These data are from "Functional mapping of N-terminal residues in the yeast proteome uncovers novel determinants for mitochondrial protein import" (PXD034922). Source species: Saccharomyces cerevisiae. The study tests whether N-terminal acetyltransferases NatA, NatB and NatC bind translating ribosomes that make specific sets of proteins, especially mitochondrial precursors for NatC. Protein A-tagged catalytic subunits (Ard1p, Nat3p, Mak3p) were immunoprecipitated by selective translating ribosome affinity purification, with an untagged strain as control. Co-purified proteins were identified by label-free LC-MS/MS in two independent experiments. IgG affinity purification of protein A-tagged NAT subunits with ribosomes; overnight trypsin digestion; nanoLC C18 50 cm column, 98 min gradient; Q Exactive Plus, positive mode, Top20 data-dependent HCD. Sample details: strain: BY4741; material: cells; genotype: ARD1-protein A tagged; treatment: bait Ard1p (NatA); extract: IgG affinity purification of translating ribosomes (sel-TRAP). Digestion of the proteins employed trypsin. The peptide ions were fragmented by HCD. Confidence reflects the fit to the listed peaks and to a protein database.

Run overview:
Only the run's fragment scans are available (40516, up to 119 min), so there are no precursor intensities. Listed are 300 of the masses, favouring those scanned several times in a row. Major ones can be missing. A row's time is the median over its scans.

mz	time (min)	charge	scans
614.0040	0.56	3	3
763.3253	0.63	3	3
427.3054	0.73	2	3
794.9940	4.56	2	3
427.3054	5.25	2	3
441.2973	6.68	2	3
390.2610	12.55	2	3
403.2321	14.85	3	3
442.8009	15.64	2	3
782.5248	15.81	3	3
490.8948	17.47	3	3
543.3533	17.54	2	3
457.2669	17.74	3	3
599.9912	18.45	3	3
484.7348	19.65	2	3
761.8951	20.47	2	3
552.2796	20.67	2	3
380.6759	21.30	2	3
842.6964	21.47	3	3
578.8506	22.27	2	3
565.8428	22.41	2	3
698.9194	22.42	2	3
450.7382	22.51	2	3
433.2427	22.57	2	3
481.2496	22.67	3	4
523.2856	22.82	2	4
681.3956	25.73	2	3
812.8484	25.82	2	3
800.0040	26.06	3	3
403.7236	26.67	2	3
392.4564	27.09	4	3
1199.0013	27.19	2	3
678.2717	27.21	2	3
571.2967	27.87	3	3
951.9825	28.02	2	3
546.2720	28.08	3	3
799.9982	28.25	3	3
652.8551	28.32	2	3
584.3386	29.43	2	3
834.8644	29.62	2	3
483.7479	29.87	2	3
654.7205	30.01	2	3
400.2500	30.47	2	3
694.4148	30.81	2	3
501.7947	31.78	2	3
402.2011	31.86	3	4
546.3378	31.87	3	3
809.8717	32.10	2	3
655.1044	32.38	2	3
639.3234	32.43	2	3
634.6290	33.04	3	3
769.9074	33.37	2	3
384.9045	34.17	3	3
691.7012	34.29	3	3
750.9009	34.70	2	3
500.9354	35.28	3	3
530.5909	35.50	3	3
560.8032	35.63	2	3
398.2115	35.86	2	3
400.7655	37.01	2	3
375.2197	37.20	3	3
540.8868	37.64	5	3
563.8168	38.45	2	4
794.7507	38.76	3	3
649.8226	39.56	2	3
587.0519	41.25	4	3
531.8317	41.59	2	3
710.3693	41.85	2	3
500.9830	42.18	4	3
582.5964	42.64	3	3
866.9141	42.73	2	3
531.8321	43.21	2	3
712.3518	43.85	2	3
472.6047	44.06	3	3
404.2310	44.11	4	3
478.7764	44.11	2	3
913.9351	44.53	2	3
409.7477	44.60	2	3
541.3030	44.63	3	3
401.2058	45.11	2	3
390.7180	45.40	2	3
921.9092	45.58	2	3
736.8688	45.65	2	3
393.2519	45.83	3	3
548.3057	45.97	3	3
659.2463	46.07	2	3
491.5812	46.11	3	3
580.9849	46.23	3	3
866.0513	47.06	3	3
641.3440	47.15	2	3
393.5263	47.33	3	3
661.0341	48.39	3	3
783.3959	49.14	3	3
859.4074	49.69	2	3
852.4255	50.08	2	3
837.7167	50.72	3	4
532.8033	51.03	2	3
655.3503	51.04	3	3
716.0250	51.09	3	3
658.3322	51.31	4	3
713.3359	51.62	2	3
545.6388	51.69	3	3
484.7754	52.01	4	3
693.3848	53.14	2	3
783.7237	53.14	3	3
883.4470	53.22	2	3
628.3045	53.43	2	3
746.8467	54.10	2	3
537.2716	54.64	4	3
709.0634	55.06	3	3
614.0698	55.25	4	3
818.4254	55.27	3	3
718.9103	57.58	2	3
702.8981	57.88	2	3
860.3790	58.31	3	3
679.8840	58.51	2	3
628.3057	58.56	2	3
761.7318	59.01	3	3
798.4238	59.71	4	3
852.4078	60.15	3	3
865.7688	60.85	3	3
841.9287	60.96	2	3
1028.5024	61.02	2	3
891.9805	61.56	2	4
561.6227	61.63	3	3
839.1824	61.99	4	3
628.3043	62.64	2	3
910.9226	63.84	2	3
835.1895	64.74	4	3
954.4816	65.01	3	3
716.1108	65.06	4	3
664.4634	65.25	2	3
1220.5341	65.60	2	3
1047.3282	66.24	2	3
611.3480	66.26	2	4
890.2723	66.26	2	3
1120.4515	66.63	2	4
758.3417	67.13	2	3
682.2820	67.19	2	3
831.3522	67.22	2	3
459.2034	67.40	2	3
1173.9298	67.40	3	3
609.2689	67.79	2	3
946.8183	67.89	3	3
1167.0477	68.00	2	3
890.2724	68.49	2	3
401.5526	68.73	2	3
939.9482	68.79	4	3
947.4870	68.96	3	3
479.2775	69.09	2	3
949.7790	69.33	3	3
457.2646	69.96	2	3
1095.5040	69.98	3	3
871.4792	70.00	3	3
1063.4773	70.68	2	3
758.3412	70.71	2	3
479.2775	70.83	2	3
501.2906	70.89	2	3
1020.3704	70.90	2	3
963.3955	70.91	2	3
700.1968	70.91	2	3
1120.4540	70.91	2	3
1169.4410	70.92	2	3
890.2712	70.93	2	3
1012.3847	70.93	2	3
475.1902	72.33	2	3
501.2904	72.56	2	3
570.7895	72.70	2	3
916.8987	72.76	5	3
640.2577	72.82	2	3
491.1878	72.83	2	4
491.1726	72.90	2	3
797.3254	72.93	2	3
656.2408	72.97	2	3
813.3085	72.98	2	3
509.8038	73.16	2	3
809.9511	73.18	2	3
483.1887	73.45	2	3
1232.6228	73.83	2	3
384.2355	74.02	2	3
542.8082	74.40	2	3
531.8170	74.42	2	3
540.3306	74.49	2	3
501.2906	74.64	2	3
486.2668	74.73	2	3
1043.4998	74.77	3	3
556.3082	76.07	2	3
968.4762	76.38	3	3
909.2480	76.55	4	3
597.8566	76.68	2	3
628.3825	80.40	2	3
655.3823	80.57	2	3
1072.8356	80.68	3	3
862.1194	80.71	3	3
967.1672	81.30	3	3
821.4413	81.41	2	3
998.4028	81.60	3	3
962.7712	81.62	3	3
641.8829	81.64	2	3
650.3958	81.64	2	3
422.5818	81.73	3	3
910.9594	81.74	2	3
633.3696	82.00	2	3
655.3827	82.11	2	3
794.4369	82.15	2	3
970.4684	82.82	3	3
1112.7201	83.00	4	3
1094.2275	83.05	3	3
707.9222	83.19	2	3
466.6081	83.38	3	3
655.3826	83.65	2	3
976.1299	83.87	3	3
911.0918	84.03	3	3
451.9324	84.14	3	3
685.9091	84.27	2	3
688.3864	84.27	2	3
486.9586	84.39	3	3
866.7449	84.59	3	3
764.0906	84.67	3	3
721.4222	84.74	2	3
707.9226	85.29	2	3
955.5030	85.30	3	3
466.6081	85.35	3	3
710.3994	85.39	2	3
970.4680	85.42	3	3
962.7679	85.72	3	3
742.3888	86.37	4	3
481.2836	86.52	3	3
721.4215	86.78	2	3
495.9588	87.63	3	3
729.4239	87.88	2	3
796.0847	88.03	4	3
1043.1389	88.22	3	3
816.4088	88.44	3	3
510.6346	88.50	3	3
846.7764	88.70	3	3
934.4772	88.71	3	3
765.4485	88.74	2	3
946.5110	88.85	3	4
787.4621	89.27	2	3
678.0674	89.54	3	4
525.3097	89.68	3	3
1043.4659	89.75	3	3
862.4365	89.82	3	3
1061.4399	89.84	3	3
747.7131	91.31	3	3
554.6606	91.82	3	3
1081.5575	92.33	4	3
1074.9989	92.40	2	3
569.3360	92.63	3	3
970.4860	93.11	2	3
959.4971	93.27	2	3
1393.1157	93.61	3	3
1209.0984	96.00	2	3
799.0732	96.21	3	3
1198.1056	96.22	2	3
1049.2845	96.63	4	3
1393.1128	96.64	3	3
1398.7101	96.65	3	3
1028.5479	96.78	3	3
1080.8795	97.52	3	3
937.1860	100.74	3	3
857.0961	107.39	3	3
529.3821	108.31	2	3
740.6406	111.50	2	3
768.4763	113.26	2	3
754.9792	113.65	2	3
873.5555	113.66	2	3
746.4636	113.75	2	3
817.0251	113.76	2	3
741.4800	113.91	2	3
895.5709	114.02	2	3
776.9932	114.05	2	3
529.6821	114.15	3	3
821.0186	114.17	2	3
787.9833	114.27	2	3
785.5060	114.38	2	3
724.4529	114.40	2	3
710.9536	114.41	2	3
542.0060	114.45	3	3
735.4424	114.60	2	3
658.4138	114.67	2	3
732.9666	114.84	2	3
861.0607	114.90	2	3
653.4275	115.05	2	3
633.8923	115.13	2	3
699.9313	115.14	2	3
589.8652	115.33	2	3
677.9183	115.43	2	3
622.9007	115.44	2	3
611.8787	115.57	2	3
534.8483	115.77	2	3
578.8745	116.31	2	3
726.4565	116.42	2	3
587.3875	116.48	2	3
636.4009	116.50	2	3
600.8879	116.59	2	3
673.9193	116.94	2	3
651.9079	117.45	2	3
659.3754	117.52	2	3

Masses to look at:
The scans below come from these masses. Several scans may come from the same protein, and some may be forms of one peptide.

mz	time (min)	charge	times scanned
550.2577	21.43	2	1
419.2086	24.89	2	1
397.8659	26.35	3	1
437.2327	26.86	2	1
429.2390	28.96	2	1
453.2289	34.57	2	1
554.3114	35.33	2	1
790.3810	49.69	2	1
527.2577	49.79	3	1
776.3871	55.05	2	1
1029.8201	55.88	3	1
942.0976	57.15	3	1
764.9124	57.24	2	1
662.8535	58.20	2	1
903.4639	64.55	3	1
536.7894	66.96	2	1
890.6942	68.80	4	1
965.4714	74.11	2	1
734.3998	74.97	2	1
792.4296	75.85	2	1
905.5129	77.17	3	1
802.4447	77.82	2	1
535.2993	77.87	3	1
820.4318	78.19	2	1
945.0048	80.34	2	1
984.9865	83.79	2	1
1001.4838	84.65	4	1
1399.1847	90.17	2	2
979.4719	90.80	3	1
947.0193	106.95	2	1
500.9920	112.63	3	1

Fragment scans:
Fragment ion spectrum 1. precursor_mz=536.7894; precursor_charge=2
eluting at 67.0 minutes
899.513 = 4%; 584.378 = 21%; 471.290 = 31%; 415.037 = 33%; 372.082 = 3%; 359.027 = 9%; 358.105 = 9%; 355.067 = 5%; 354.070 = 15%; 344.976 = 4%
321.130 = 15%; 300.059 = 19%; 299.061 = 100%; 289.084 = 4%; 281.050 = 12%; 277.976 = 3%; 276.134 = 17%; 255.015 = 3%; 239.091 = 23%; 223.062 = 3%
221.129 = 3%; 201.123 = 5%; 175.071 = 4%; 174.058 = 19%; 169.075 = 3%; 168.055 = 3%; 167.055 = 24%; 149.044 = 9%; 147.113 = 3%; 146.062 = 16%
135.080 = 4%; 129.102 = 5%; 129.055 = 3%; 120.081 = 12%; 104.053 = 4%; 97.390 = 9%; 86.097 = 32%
Assigned peaks: 147.113 y1+ +K, 471.290 y5+, 584.378 y6+ +I, 899.513 y9+ +DSI, 174.058 b1+ +[+42.0106]-M, 289.084 b2+ +D, 129.102 y1-H2O+, 358.105 b3-H2O+, 146.062 a1+, 86.097 Imm-L/I, 104.053 Imm-M
Peptide call: [+42.0106]-MDSIIPAGVK (very high)
Protein: Mediator of RNA polymerase II transcription subunit 3 (PGD1, P40356)

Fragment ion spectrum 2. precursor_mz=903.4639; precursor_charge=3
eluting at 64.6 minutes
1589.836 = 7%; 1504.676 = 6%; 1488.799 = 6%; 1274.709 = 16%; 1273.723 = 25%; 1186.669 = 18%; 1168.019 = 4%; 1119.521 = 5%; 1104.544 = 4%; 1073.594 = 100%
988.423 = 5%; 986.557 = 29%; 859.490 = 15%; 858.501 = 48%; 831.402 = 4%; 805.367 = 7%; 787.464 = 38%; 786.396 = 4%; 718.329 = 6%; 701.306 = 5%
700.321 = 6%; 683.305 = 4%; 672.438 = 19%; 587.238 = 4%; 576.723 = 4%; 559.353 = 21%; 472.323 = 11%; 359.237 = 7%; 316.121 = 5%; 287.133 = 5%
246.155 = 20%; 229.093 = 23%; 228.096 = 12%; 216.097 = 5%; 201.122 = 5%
Assigned peaks: 246.155 y2+ +AR, 359.237 y3+ +L, 472.323 y4+ +L, 559.353 y5+ +S, 672.438 y6+ +L, 787.464 y7+ +D, 858.501 y8+ +A, 986.557 y9+ +Q, 1073.594 y10+ +S, 1186.669 y11+ +I, 1273.723 y12+ +S, 1488.799 y15+ +GSA, 1589.836 y16+ +T, 229.093 b2+ +NN, 316.121 b3+ +S, 718.329 b7+, 805.367 b8+ +S, 1119.521 b11+ +SNI, 587.238 b6-H2O+, 700.321 b7-H2O+, 701.306 b7-NH3+, 988.423 b10-H2O+, 1504.676 b16-H2O+, 201.122 internal SL, 216.097 internal SQ, 287.133 internal SQA
Peptide call: NNSTTSLSSNITGSASISQADLSLLAR (very high)
Protein: Protein WHI3 (WHI3, P34761)

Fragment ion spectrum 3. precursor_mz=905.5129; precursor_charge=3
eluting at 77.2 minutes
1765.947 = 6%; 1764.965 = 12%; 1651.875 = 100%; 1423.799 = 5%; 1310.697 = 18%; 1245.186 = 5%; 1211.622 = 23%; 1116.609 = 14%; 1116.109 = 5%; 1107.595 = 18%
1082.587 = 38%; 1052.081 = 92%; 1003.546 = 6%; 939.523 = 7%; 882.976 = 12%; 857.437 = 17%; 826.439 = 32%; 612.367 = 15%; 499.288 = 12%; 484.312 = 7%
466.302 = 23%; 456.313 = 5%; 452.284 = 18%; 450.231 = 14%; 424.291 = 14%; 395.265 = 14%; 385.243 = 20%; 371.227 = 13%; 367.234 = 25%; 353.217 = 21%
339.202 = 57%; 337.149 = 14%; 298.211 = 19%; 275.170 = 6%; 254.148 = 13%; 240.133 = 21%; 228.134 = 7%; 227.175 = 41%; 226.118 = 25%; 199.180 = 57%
Assigned peaks: 857.437 y6+, 1082.587 y8+ +PK, 1211.622 y9+ +E, 1310.697 y10+ +V, 1651.875 y13+ +PML, 826.439 y13++, 1764.965 y14+ +L, 882.976 y14++, 939.523 y15++ +L, 1003.546 y16++ +Q, 1052.081 y17++ +P, 1116.109 y18++ +Q, 227.175 b2+ +LI, 298.211 b3+ +A, 385.243 b4+ +S, 484.312 b5+ +V, 612.367 b6+ +Q, 1107.595 y18-NH3++, 367.234 b4-H2O+, 466.302 b5-H2O+, 199.180 a2+, 456.313 a5+, 226.118 internal QP, 228.134 internal VQ, 339.202 internal PQL, 371.227 internal IASV, 452.284 internal PQLL
Peptide call: LIASVQPQLLPMLVEPKPWVNWR (very high)
Protein: DNA-directed RNA polymerase, mitochondrial (RPO41, P13433)

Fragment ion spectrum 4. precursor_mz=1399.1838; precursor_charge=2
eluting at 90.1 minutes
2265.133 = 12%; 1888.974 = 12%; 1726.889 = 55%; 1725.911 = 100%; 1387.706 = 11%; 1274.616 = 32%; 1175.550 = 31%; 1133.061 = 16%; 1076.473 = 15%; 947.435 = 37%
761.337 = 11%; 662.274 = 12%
Assigned peaks: 662.274 y5+, 761.337 y6+ +V, 947.435 y8+ +SV, 1076.473 y9+ +E, 1175.550 y10+ +V, 1274.616 y11+ +V, 1387.706 y12+ +L, 1725.911 y15+ +PLQ, 1888.974 y16+ +Y
Peptide call: TFSPTPDYYPLQLVVESVVNEDER (high)
Protein: 5'-3' exoribonuclease 1 (XRN1, P22147)

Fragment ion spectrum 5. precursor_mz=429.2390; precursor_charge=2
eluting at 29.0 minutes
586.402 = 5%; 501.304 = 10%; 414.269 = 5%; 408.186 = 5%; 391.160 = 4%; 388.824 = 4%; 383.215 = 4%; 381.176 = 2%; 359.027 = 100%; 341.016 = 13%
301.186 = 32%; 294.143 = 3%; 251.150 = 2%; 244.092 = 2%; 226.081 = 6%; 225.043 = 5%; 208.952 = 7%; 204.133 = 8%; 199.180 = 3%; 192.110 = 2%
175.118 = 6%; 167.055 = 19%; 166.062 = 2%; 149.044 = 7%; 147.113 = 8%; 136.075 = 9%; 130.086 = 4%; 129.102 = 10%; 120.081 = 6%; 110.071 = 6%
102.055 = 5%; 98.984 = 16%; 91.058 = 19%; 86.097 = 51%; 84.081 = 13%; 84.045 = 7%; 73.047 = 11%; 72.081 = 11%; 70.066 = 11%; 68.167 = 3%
Assigned peaks: 147.113 y1+ +K, 204.133 y2+ +G, 301.186 y3+ +P, 414.269 y4+ +L, 501.304 y5+ +S, 244.092 b2+ +EN, 129.102 y1-H2O+, 130.086 y1-NH3+, 226.081 b2-H2O+, 102.055 a1+, 70.066 Imm-P, 84.045 Imm-E-H2O, 84.081 Imm-K-NH3, 86.097 Imm-L/I
Peptide call: ENLSLPGK (very high)
Protein: Myosin-4 (MYO4, P32492)

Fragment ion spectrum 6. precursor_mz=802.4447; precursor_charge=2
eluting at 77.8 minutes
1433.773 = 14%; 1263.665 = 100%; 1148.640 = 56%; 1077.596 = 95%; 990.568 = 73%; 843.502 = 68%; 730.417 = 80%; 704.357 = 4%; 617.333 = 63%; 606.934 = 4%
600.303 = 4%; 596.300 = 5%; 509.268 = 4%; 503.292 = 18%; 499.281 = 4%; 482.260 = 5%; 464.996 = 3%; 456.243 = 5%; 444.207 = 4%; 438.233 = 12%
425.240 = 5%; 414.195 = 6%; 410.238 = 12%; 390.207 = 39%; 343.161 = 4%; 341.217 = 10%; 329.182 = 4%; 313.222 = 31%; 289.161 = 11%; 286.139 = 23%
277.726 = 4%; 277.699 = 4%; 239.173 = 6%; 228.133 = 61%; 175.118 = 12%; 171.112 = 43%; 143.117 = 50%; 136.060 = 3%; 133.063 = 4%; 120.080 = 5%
Assigned peaks: 175.118 y1+ +R, 289.161 y2+ +N, 390.207 y3+ +T, 503.292 y4+ +I, 617.333 y5+ +N, 730.417 y6+ +L, 843.502 y7+ +L, 990.568 y8+ +F, 1077.596 y9+ +S, 1148.640 y10+ +A, 1263.665 y11+ +D, 1433.773 y13+ +GL, 171.112 b2+ +GL, 228.133 b3+ +G, 341.217 b4+ +L, 456.243 b5+ +D, 600.303 y5-NH3+, 438.233 b5-H2O+, 509.268 b6-H2O+, 596.300 b7-H2O+, 143.117 a2+, 313.222 a4+, 286.139 internal GLD, 329.182 internal NIT, 120.080 Imm-F
Peptide call: GLGLDASFLLNITNR (very high)
Protein: 5'-3' exoribonuclease 1 (XRN1, P22147)

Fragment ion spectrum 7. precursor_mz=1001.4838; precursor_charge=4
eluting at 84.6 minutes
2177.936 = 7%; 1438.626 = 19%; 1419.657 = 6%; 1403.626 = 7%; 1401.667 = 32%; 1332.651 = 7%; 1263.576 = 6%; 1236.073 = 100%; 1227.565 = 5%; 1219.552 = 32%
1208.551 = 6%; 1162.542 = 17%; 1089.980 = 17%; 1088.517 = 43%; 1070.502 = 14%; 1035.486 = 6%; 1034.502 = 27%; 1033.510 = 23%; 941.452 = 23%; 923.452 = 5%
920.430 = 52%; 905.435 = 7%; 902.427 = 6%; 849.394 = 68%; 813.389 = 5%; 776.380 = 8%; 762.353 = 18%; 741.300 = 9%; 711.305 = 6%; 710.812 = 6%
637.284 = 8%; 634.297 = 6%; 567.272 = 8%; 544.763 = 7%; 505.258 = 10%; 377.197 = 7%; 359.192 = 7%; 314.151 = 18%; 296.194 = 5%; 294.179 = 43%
Assigned peaks: 377.197 y3+ +ETK, 505.258 y4+ +Q, 634.297 y5+ +E, 762.353 y6+ +Q, 849.394 y7+ +S, 920.430 y8+ +A, 1033.510 y9+ +L, 1162.542 y10+ +E, 1263.576 y11+ +T, 2177.936 y19+, 1236.073 y22++ +PPV, 813.389 b8+, 941.452 b9+ +Q, 1088.517 b10+ +F, 1219.552 b11+ +M, 1332.651 b12+ +I, 1419.657 b13+ +S, 359.192 y3-H2O+, 902.427 y8-H2O+, 710.812 y13-NH3++, 1227.565 y22-NH3++, 567.272 b6-H2O+, 923.452 b9-H2O+, 1070.502 b10-H2O+, 1401.667 b13-H2O+, 294.179 internal PPV, 741.300 internal PQQEEE
Peptide call: ELVGDALDQFMISLPPVPQQEEESSTELASQEQETK (high)
Protein: RNA-binding protein SRO9 (SRO9, P25567)

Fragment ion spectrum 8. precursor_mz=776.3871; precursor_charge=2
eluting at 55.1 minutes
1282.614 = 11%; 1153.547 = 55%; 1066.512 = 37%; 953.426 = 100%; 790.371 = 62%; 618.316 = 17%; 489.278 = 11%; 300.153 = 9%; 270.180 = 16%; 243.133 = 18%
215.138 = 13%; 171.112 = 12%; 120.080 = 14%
Assigned peaks: 489.278 y4+, 618.316 y5+ +E, 790.371 y7+ +GD, 953.426 y8+ +Y, 1066.512 y9+ +L, 1153.547 y10+ +S, 270.180 b3+ +VGL, 171.112 internal GL, 215.138 internal LE-CO, 243.133 internal LE, 300.153 internal GLE
Peptide call: VGLESLYGDELNSR (very high)
Protein: HMG2-induced ER-remodeling protein 1 (HER1, Q12276)

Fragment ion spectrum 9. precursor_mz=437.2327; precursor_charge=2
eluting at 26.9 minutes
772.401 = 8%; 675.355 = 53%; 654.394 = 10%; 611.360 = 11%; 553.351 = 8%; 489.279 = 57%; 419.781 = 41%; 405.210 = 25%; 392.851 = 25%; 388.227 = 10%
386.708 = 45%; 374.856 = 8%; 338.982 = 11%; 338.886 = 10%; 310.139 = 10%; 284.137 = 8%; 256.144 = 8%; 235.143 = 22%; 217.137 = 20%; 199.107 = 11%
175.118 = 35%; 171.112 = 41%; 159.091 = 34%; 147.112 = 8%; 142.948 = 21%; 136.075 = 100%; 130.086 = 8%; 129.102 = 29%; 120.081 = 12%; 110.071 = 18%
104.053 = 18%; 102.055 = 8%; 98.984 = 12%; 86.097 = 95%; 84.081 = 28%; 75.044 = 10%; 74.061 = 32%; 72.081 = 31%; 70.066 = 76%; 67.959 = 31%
Assigned peaks: 175.118 y1+ +R, 388.227 y3+ +VN, 489.279 y4+ +T, 675.355 y5+ +W, 772.401 y6+ +P, 386.708 y6++, 199.107 b2+ +TP, 74.061 a1+, 171.112 a2+, 256.144 internal PW-CO, 284.137 internal PW, 70.066 Imm-P, 72.081 Imm-V, 159.091 Imm-W
Peptide call: TPWTVNR (very high)
Protein: DNA-directed RNA polymerase, mitochondrial (RPO41, P13433)

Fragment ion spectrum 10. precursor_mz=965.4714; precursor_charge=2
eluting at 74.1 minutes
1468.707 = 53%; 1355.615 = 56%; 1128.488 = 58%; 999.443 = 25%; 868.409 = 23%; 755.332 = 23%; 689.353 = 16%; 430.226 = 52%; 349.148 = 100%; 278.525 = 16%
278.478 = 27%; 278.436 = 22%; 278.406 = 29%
Assigned peaks: 755.332 y6+, 868.409 y7+ +L, 999.443 y8+ +M, 1128.488 y9+ +E, 1355.615 y11+ +NL, 1468.707 y12+ +L, 349.148 b3+ +NSF, 689.353 b6+ +ILN
Peptide call: NSFILNLEMLNDSYTR (very high)
Protein: Myosin-4 (MYO4, P32492)

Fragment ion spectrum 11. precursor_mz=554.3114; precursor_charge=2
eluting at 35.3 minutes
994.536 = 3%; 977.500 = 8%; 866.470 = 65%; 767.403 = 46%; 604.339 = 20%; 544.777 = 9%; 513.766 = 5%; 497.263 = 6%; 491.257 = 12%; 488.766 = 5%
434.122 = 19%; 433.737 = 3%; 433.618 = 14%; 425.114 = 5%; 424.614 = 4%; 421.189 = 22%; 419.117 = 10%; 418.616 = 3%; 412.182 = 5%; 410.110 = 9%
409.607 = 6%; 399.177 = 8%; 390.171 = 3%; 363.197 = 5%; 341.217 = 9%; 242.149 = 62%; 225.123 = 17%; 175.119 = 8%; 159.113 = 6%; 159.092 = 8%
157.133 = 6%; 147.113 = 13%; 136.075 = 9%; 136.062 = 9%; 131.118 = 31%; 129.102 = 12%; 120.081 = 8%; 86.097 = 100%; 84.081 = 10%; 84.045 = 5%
Assigned peaks: 175.119 y1+ +R, 363.197 y3+ +TS, 491.257 y4+ +Q, 604.339 y5+ +I, 767.403 y6+ +Y, 866.470 y7+ +V, 433.737 y7++, 994.536 y8+ +Q, 242.149 b2+ +LQ, 341.217 b3+ +V, 977.500 y8-NH3+, 488.766 y8-H2O++, 225.123 b2-NH3+, 84.045 Imm-Q-NH3, 86.097 Imm-L/I, 136.075 Imm-Y
Peptide call: LQVYIQTSR (very high)
Protein: Ribosomal RNA small subunit methyltransferase NEP1 (EMG1, Q06287)

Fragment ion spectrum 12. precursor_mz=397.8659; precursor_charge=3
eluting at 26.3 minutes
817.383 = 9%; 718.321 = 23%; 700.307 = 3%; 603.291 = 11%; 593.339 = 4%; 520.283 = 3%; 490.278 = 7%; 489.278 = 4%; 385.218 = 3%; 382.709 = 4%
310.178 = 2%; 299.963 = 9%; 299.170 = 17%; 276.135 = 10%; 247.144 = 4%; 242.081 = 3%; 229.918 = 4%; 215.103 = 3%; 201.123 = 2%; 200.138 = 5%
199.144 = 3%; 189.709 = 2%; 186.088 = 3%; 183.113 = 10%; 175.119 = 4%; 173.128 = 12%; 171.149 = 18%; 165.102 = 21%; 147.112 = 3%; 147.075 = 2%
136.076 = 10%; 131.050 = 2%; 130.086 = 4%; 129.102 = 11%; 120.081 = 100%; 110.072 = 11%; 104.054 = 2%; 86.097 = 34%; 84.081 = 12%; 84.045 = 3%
Assigned peaks: 147.112 y1+ +K, 385.218 y3+ +HT, 603.291 y5+ +SM, 718.321 y6+ +D, 817.383 y7+ +V, 276.135 b2+ +FQ, 129.102 y1-H2O+, 130.086 y1-NH3+, 700.307 y6-H2O+, 171.149 internal VV-CO, 199.144 internal VV, 215.103 internal VD, 84.045 Imm-Q-NH3, 84.081 Imm-K-NH3, 104.054 Imm-M, 110.072 Imm-H, 120.081 Imm-F
Peptide call: FQVVDSMHTK (very high)
Protein: Myosin-4 (MYO4, P32492)

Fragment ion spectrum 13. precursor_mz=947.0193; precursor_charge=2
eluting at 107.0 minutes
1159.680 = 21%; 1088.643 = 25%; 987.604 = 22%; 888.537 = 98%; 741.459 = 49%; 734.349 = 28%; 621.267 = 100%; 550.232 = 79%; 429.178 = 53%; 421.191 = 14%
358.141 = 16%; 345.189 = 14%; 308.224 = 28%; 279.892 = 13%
Assigned peaks: 741.459 y7+, 888.537 y8+ +F, 987.604 y9+ +V, 1088.643 y10+ +T, 1159.680 y11+ +A, 550.232 b5+, 621.267 b6+ +A, 734.349 b7+ +I
Peptide call: IGPMEAIATVFPVTGLVR, carrying a sodium ion in place of a proton (+21.982 Da) at an undetermined site (low)
Protein: 5'-3' exoribonuclease 1 (XRN1, P22147), if the peptide is right

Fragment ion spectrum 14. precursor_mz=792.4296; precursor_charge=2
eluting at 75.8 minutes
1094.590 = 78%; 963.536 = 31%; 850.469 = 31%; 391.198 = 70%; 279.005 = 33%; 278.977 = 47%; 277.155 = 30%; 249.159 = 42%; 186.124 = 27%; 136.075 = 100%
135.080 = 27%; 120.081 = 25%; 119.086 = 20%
Assigned peaks: 850.469 y7+, 1094.590 y9+ +ML, 277.155 b2+ +YL, 391.198 b3+ +N, 249.159 a2+, 120.081 Imm-F, 136.075 Imm-Y
Peptide call: YLNVMLFNDLITK (high)
Protein: Myosin-4 (MYO4, P32492)

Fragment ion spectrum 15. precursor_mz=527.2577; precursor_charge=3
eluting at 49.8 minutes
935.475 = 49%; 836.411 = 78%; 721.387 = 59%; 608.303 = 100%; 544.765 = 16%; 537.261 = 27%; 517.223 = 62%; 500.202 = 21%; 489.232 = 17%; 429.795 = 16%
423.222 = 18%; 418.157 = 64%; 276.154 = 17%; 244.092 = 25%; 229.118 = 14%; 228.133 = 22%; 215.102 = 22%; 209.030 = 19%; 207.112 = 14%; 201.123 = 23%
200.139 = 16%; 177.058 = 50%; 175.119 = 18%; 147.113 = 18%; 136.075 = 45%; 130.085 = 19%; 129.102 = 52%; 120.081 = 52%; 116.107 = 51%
Assigned peaks: 147.113 y1+ +K, 276.154 y2+ +E, 423.222 y3+ +F, 537.261 y4+ +N, 608.303 y5+ +A, 721.387 y6+ +L, 836.411 y7+ +D, 935.475 y8+ +V, 418.157 b4+, 517.223 b5+ +V, 129.102 y1-H2O+, 130.085 y1-NH3+, 500.202 b5-NH3+, 489.232 a5+, 200.139 internal VQ-CO, 201.123 internal DL-CO, 215.102 internal VD, 228.133 internal VQ, 229.118 internal DL, 244.092 internal EN, 120.081 Imm-F
Peptide call: SSENVQVDLANFEK (very high)
Protein: 5'-3' exoribonuclease 1 (XRN1, P22147)

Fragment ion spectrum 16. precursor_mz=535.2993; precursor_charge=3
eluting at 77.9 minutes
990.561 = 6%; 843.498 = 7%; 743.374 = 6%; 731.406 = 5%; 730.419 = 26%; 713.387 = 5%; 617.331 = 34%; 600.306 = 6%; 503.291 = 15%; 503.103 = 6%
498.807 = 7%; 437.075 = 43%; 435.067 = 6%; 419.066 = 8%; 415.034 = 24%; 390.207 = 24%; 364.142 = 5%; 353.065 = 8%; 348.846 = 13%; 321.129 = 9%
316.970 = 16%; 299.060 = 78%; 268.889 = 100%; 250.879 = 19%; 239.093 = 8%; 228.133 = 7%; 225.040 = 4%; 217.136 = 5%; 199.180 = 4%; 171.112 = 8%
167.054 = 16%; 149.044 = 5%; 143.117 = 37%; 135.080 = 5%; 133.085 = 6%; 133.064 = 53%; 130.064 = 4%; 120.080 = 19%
The same neutral mass as scan 6, in a different charge state and at about the same time. The peaks in common include scan 6's b2+, b3+, y3+, y4+, y5+, y6+, y7+ and y8+.
Assigned peaks: 390.207 y3+ +TNR, 503.291 y4+ +I, 617.331 y5+ +N, 730.419 y6+ +L, 843.498 y7+ +L, 990.561 y8+ +F, 171.112 b2+ +GL, 228.133 b3+ +G, 600.306 y5-NH3+, 713.387 y6-NH3+, 743.374 b8-H2O+, 143.117 a2+, 120.080 Imm-F
Peptide call: GLGLDASFLLNITNR (very high)
Protein: 5'-3' exoribonuclease 1 (XRN1, P22147)

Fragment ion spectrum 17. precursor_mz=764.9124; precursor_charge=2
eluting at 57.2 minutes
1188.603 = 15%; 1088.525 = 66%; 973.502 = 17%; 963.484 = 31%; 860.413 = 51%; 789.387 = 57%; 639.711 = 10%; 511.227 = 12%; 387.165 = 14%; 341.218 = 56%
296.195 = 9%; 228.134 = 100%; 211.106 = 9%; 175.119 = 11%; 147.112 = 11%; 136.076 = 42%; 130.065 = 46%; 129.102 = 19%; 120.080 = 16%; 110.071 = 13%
Assigned peaks: 175.119 y1+ +R, 789.387 y7+, 860.413 y8+ +A, 973.502 y9+ +L, 1088.525 y10+ +D, 228.134 b2+ +LN, 341.218 b3+ +L, 211.106 b2-NH3+
Peptide call: LNLVDLAGSENINR as its M+1 isotope (very high)
Protein: Kinesin-like protein KIP1 (KIP1, P28742)

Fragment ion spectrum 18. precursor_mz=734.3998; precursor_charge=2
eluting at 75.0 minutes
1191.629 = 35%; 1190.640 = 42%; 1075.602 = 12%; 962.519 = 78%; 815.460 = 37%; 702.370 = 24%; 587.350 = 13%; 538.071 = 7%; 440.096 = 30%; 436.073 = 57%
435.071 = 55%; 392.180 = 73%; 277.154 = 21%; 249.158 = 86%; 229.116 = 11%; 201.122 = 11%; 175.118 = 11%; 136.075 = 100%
Assigned peaks: 175.118 y1+ +R, 587.350 y5+, 702.370 y6+ +D, 815.460 y7+ +I, 962.519 y8+ +F, 1075.602 y9+ +I, 1190.640 y10+ +D, 277.154 b2+ +YL, 392.180 b3+ +D, 249.158 a2+, 201.122 internal LD-CO, 229.116 internal LD, 136.075 Imm-Y
Peptide call: YLDIFIDEAVLR as its M+1 isotope (very high)
Protein: Inner kinetochore subunit MHF2 (MHF2, Q3E829)

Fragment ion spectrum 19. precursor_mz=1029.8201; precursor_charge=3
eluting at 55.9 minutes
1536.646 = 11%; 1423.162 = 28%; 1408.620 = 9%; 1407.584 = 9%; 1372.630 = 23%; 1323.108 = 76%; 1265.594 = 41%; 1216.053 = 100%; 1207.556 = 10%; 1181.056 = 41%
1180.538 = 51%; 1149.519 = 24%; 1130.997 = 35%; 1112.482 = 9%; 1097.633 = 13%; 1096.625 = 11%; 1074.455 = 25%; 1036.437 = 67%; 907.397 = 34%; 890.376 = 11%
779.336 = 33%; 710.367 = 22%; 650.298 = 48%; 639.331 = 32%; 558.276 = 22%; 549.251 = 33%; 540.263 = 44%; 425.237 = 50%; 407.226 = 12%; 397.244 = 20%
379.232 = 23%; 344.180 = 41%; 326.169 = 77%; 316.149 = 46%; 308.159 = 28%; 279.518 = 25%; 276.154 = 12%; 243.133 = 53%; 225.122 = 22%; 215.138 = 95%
Assigned peaks: 276.154 y2+ +EK, 549.251 y5+ +GSE, 650.298 y6+ +T, 779.336 y7+ +E, 907.397 y8+ +Q, 1036.437 y9+ +E, 1149.519 y10+ +I, 1536.646 y13+ +EEE, 1074.455 y18++, 1130.997 y19++ +I, 1180.538 y20++ +V, 1216.053 y21++ +A, 1265.594 y22++ +V, 1323.108 y23++ +D, 1372.630 y24++ +V, 1423.162 y25++ +T, 243.133 b2+ +EL, 344.180 b3+ +T, 558.276 b5+ +VD, 1096.625 b10+, 890.376 y8-NH3+, 1207.556 y21-NH3++, 225.122 b2-H2O+, 326.169 b3-H2O+, 425.237 b4-H2O+, 540.263 b5-H2O+, 639.331 b6-H2O+, 710.367 b7-H2O+, 215.138 a2+, 316.149 internal TVD, 1097.633 b10+ isotope
Peptide call: ELTVDVAVIRPENDEEEIEQETGSEEK (very high)
Protein: Single-stranded nucleic acid-binding protein (SBP1, P10080)

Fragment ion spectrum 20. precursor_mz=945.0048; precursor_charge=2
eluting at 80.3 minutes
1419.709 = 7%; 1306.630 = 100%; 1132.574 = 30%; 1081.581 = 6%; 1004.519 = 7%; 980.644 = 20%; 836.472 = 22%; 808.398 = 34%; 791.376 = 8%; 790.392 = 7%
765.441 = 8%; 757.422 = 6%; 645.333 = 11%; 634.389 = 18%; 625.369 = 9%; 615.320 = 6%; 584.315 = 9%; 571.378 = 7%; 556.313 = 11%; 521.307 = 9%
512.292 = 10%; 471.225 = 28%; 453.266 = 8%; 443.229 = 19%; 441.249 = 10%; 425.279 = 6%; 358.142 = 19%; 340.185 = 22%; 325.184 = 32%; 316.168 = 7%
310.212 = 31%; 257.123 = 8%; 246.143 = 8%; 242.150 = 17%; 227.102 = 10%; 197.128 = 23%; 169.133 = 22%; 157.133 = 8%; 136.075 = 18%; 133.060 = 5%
Assigned peaks: 133.060 y1+ +N, 246.143 y2+ +I, 757.422 y7+, 242.150 b2+ +LQ, 645.333 b5+ +QQF, 808.398 b6+ +Y, 1004.519 b8+ +PV, 1132.574 b9+ +Q, 790.392 b6-H2O+, 791.376 b6-NH3+, 310.212 internal PVL, 316.168 internal LMA, 325.184 internal PVQ, 441.249 internal PVLM, 512.292 internal PVLMA, 521.307 internal PVQPV, 625.369 internal PVLMAI, 634.389 internal PVQPVL, 136.075 Imm-Y
Peptide call: LQQQFYPVQPVLMAIN (high)
Protein: RNA-binding protein SRO9 (SRO9, P25567)

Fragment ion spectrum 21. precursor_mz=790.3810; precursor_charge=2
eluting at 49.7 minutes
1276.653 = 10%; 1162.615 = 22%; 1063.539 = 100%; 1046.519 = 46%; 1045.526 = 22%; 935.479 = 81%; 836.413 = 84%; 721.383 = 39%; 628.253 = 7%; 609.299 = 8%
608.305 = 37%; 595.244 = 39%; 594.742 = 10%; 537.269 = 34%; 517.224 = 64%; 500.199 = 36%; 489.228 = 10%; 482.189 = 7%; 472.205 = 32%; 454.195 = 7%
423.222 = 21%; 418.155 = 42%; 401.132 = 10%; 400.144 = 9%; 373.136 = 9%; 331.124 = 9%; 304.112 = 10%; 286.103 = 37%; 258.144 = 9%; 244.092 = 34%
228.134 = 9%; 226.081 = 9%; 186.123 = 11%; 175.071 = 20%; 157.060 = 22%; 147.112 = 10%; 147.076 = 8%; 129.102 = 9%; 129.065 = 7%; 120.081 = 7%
The same neutral mass as scan 15, in a different charge state and at about the same time. Shared peaks include scan 15's b5+, y1+, y3+, y4+, y5+, y6+, y7+ and y8+.
Assigned peaks: 147.112 y1+ +K, 423.222 y3+ +FE, 537.269 y4+ +N, 608.305 y5+ +A, 721.383 y6+ +L, 836.413 y7+ +D, 935.479 y8+ +V, 1063.539 y9+ +Q, 1162.615 y10+ +V, 1276.653 y11+ +N, 175.071 b2+ +SS, 304.112 b3+ +E, 418.155 b4+ +N, 517.224 b5+ +V, 129.102 y1-H2O+, 258.144 y2-H2O+, 1045.526 y9-H2O+, 1046.519 y9-NH3+, 157.060 b2-H2O+, 286.103 b3-H2O+, 400.144 b4-H2O+, 401.132 b4-NH3+, 500.199 b5-NH3+, 628.253 b6-NH3+, 147.076 a2+, 489.228 a5+, 226.081 internal EN-H2O, 228.134 internal VQ, 244.092 internal EN, 331.124 internal SEN, 120.081 Imm-F
Peptide call: SSENVQVDLANFEK (very high)
Protein: 5'-3' exoribonuclease 1 (XRN1, P22147)

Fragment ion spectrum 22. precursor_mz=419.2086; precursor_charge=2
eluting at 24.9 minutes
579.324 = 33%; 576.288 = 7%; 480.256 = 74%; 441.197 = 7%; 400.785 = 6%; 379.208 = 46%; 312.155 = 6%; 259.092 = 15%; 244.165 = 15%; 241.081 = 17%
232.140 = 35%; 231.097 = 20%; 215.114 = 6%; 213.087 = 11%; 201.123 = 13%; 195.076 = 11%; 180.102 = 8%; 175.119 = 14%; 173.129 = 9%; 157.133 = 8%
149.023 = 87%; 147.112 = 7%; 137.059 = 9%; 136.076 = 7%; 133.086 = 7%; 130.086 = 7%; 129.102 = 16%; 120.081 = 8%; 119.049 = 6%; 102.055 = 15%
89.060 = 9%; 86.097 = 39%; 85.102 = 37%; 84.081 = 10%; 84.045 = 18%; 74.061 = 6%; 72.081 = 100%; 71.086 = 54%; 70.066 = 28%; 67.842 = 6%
Assigned peaks: 175.119 y1+ +R, 232.140 y2+ +G, 379.208 y3+ +F, 480.256 y4+ +T, 579.324 y5+ +V, 259.092 b2+ +EE, 215.114 y2-NH3+, 241.081 b2-H2O+, 441.197 b4-H2O+, 102.055 a1+, 231.097 a2+, 173.129 internal VT-CO, 201.123 internal VT, 72.081 Imm-V, 74.061 Imm-T, 84.045 Imm-E-H2O, 120.081 Imm-F
Peptide call: EEVTFGR (very high)
Protein: 5'-3' exoribonuclease 1 (XRN1, P22147)

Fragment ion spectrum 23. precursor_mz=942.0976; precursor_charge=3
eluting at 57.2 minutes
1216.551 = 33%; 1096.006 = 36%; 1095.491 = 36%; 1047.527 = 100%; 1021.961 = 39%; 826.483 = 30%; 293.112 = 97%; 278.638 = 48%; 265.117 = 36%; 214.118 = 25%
Assigned peaks: 1021.961 y17++, 1095.491 y18++ +F, 1216.551 y20++ +NQ, 293.112 b2+ +YE, 265.117 a2+, 214.118 internal VN
Peptide call: YEVNQFYSVENRPESGDLEMNFR as its M+1 isotope (low)
Protein: Lethal(2) giant larvae protein homolog SRO7 (SRO7, Q12038), if the peptide is right

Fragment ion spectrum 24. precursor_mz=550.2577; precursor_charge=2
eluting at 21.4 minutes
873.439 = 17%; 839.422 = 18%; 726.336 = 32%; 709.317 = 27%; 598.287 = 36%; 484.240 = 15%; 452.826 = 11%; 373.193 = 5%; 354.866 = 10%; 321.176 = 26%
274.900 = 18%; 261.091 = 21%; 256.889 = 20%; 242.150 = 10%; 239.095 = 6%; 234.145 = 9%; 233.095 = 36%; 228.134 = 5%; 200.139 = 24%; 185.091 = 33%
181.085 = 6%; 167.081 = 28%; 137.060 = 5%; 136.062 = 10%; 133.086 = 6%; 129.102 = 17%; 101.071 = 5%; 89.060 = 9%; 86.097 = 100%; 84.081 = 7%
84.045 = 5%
Assigned peaks: 234.145 y2+ +SK, 321.176 y3+ +S, 484.240 y4+ +Y, 598.287 y5+ +N, 726.336 y6+ +Q, 839.422 y7+ +I, 261.091 b2+ +EM, 129.102 y1-H2O+, 709.317 y6-NH3+, 233.095 a2+, 242.150 internal IQ, 373.193 internal MIQ, 84.045 Imm-E-H2O, 84.081 Imm-K-NH3, 86.097 Imm-L/I, 101.071 Imm-Q
Peptide call: EMIQNYSSK (very high)
Protein: Myosin-4 (MYO4, P32492)

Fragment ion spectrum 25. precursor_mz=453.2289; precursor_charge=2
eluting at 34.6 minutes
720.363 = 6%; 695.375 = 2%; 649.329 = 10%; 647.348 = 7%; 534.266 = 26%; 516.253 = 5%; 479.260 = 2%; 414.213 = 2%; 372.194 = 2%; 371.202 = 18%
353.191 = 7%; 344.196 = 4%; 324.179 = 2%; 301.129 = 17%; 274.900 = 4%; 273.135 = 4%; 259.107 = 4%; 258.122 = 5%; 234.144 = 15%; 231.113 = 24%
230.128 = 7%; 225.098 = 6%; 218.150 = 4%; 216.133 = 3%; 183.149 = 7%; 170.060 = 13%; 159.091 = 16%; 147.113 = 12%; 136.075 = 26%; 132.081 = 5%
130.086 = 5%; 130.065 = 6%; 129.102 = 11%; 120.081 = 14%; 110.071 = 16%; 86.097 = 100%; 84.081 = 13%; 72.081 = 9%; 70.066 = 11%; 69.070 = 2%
Assigned peaks: 147.113 y1+ +K, 234.144 y2+ +S, 371.202 y3+ +H, 534.266 y4+ +Y, 647.348 y5+ +I, 324.179 y5++, 259.107 b2+ +[-17.0265]-QF, 372.194 b3+ +I, 129.102 y1-H2O+, 130.086 y1-NH3+, 216.133 y2-H2O+, 353.191 y3-H2O+, 516.253 y4-H2O+, 231.113 a2+, 344.196 a3+, 225.098 internal HS, 273.135 internal YH-CO, 301.129 internal YH, 414.213 internal IYH, 84.081 Imm-K-NH3, 86.097 Imm-L/I, 110.071 Imm-H, 120.081 Imm-F, 136.075 Imm-Y
Peptide call: [-17.0265]-QFIYHSK (very high)
Protein: 5'-3' exoribonuclease 1 (XRN1, P22147)

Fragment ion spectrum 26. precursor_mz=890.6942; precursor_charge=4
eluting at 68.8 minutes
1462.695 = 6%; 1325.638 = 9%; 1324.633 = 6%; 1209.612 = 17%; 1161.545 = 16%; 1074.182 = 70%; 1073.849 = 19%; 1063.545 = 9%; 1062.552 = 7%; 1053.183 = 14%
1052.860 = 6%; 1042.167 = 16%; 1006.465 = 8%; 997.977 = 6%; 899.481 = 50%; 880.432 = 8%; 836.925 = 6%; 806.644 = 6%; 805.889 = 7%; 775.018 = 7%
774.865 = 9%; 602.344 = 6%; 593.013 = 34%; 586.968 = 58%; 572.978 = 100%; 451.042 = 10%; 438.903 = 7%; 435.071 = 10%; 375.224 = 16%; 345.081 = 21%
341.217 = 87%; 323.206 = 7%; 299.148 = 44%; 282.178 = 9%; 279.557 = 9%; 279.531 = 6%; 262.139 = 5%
Assigned peaks: 262.139 y2+ +DK, 375.224 y3+ +L, 602.344 y5+ +VQ, 899.481 y8+ +PAE, 1062.552 y9+ +Y, 1209.612 y10+ +F, 1324.633 y11+ +D, 586.968 y15+++, 1073.849 y27+++, 341.217 b3+ +NLI, 323.206 b3-H2O+, 1074.182 y27+++ isotope, 1325.638 y11+ isotope
Peptide call: NLIPPAFRPLM[+15.9949]YDEQSPIHDFYPAEVQLDK (high)
Protein: 5'-3' exoribonuclease 1 (XRN1, P22147)

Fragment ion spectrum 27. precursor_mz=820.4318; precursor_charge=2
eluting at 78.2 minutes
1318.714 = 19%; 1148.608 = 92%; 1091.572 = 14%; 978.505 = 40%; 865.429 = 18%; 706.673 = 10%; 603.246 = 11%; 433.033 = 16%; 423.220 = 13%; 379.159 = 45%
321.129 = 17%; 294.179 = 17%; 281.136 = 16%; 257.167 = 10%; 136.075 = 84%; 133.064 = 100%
Assigned peaks: 294.179 y2+ +FK, 423.220 y3+ +E, 865.429 y7+, 978.505 y8+ +L, 1148.608 y10+ +GL, 1318.714 y12+ +GI, 379.159 b4+, 136.075 Imm-Y
Peptide call: ASYGIGLLEEAIEFK (very high)
Protein: Myosin-4 (MYO4, P32492)

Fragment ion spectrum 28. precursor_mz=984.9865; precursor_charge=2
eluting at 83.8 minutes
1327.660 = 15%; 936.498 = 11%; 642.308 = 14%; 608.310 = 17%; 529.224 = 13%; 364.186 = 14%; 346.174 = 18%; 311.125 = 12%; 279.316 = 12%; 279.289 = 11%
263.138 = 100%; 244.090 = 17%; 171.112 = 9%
Assigned peaks: 263.138 y2+ +PF, 364.186 y3+ +T, 608.310 y5+ +PF, 1327.660 y11+, 171.112 b2+ +GL, 529.224 b5+ +DQD, 642.308 b6+ +I, 346.174 y3-H2O+, 244.090 internal DQ
Peptide call: GLDQDIEFDLSKPFTPF (high)
Protein: 5'-3' exoribonuclease 1 (XRN1, P22147)

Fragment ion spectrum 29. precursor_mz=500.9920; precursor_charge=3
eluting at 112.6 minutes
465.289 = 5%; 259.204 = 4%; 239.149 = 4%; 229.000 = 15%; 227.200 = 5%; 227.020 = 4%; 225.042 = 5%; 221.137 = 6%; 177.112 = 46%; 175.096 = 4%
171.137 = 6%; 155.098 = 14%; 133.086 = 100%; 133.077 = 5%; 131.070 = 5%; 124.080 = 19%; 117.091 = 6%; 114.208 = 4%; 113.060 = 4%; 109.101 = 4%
Assigned peaks: -
Peptide call: unidentified

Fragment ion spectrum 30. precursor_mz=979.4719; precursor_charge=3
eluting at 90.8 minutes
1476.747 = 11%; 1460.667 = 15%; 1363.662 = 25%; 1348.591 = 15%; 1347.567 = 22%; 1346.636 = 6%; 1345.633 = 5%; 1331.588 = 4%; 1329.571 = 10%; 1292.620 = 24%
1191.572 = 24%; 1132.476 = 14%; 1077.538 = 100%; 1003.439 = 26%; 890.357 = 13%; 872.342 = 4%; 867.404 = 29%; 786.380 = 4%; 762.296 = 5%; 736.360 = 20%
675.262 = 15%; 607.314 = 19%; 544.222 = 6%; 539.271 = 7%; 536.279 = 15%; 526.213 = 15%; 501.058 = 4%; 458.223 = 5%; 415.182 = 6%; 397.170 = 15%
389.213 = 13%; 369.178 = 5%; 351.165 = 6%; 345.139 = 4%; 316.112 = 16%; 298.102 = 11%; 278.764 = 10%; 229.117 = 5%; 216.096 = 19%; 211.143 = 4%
Assigned peaks: 389.213 y4+, 536.279 y5+ +F, 607.314 y6+ +A, 736.360 y7+ +E, 867.404 y8+ +M, 1077.538 y10+ +PI, 539.271 y10++, 1191.572 y11+ +N, 1292.620 y12+ +T, 1363.662 y13+ +A, 1476.747 y14+ +L, 316.112 b3+ +EGE, 415.182 b4+ +V, 544.222 b5+ +E, 675.262 b6+ +M, 762.296 b7+ +S, 890.357 b8+ +Q, 1003.439 b9+ +I, 1132.476 b10+ +E, 1347.567 b12+ +SQ, 1460.667 b13+ +I, 1345.633 y13-H2O+, 1346.636 y13-NH3+, 298.102 b3-H2O+, 397.170 b4-H2O+, 526.213 b5-H2O+, 872.342 b8-H2O+, 1329.571 b12-H2O+, 211.143 internal PI, 216.096 internal SQ, 229.117 internal EV, 345.139 internal ESQ, 458.223 internal SQIE
Peptide call: EGEVEMSQIESQILATNPIMEAFGNAK (very high)
Protein: Myosin-4 (MYO4, P32492)

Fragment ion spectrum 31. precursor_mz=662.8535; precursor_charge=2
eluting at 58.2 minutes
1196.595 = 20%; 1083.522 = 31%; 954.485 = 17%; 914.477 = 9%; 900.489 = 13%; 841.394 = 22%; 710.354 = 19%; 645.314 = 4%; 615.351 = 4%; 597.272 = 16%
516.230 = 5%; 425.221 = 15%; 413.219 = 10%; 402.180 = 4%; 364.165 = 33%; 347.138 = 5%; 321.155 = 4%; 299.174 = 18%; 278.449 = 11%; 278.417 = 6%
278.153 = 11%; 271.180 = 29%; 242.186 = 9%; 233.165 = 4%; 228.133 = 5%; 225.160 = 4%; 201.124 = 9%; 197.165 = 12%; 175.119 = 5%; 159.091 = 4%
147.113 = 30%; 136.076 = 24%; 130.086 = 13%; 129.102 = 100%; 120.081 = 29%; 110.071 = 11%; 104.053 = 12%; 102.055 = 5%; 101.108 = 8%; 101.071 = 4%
Assigned peaks: 147.113 y1+ +K, 278.153 y2+ +M, 425.221 y3+ +F, 597.272 y5+ +GD, 710.354 y6+ +L, 841.394 y7+ +M, 954.485 y8+ +I, 1083.522 y9+ +E, 1196.595 y10+ +L, 242.186 b2+ +KL, 615.351 b5+ +EIM, 900.489 b8+ +LGD, 129.102 y1-H2O+, 130.086 y1-NH3+, 225.160 b2-NH3+, 299.174 b5-H2O++, 101.108 a1+, 102.055 Imm-E, 104.053 Imm-M, 120.081 Imm-F
Peptide call: KLEIMLGDFMK (very high)
Protein: Dimethyladenosine transferase (DIM1, P41819)

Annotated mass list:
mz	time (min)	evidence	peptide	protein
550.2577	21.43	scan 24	EMIQNYSSK	MYO4
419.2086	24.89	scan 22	EEVTFGR	XRN1
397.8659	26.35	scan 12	FQVVDSMHTK	MYO4
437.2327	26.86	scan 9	TPWTVNR	RPO41
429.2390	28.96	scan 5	ENLSLPGK	MYO4
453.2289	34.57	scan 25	[-17.0265]-QFIYHSK	XRN1
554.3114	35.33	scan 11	LQVYIQTSR	EMG1
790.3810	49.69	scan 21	SSENVQVDLANFEK	XRN1
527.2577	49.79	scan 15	SSENVQVDLANFEK	XRN1
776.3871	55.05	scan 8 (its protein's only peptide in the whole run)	VGLESLYGDELNSR	HER1 (rests on one peptide)
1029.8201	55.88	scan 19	ELTVDVAVIRPENDEEEIEQETGSEEK	SBP1
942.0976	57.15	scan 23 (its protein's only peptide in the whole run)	YEVNQFYSVENRPESGDLEMNFR as its M+1 isotope (uncertain)	SRO7, if the peptide is right (rests on one peptide)
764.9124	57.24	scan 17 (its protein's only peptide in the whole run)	LNLVDLAGSENINR as its M+1 isotope	KIP1 (rests on one peptide)
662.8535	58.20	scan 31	KLEIMLGDFMK	DIM1
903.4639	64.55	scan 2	NNSTTSLSSNITGSASISQADLSLLAR	WHI3
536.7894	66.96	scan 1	[+42.0106]-MDSIIPAGVK	PGD1
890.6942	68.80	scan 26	NLIPPAFRPLM[+15.9949]YDEQSPIHDFYPAEVQLDK	XRN1
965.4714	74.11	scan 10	NSFILNLEMLNDSYTR	MYO4
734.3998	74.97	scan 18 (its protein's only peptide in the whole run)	YLDIFIDEAVLR as its M+1 isotope	MHF2 (rests on one peptide)
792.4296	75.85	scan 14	YLNVMLFNDLITK	MYO4
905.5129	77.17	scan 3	LIASVQPQLLPMLVEPKPWVNWR	RPO41
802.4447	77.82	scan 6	GLGLDASFLLNITNR	XRN1
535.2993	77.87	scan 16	GLGLDASFLLNITNR	XRN1
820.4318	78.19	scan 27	ASYGIGLLEEAIEFK	MYO4
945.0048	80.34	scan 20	LQQQFYPVQPVLMAIN	SRO9
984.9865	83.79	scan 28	GLDQDIEFDLSKPFTPF	XRN1
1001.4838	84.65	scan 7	ELVGDALDQFMISLPPVPQQEEESSTELASQEQETK	SRO9
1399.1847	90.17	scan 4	TFSPTPDYYPLQLVVESVVNEDER	XRN1
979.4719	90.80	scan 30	EGEVEMSQIESQILATNPIMEAFGNAK	MYO4
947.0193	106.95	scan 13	IGPMEAIATVFPVTGLVR and a sodium ion in place of a proton (+21.982 Da), position not fixed by the fragments (only a guess)	XRN1, if the peptide is right
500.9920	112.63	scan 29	no label	-

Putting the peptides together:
- Scans 3 and 9: 2 peptides of DNA-directed RNA polymerase, mitochondrial (RPO41, P13433). These scans cover residues 664-686 and 732-738 of its 1351 residues.
- Scans 4, 6, 15, 16, 21, 22, 25, 26 and 28: 7 peptides of 5'-3' exoribonuclease 1 (XRN1, P22147). These scans cover residues 226-232, 573-589, 602-631, 887-910, 1223-1244 and 1329-1342 of its 1528 residues. Scan 13 may belong here too.
- Scans 5, 10, 12, 14, 24, 27 and 30: 7 peptides of Myosin-4 (MYO4, P32492). These scans cover residues 124-132, 192-218, 933-963, 1290-1299, 1307-1319 and 1420-1427 of its 1471 residues.
- Scans 7 and 20: 2 peptides of RNA-binding protein SRO9 (SRO9, P25567). These scans cover residues 248-263 and 384-419 of its 434 residues.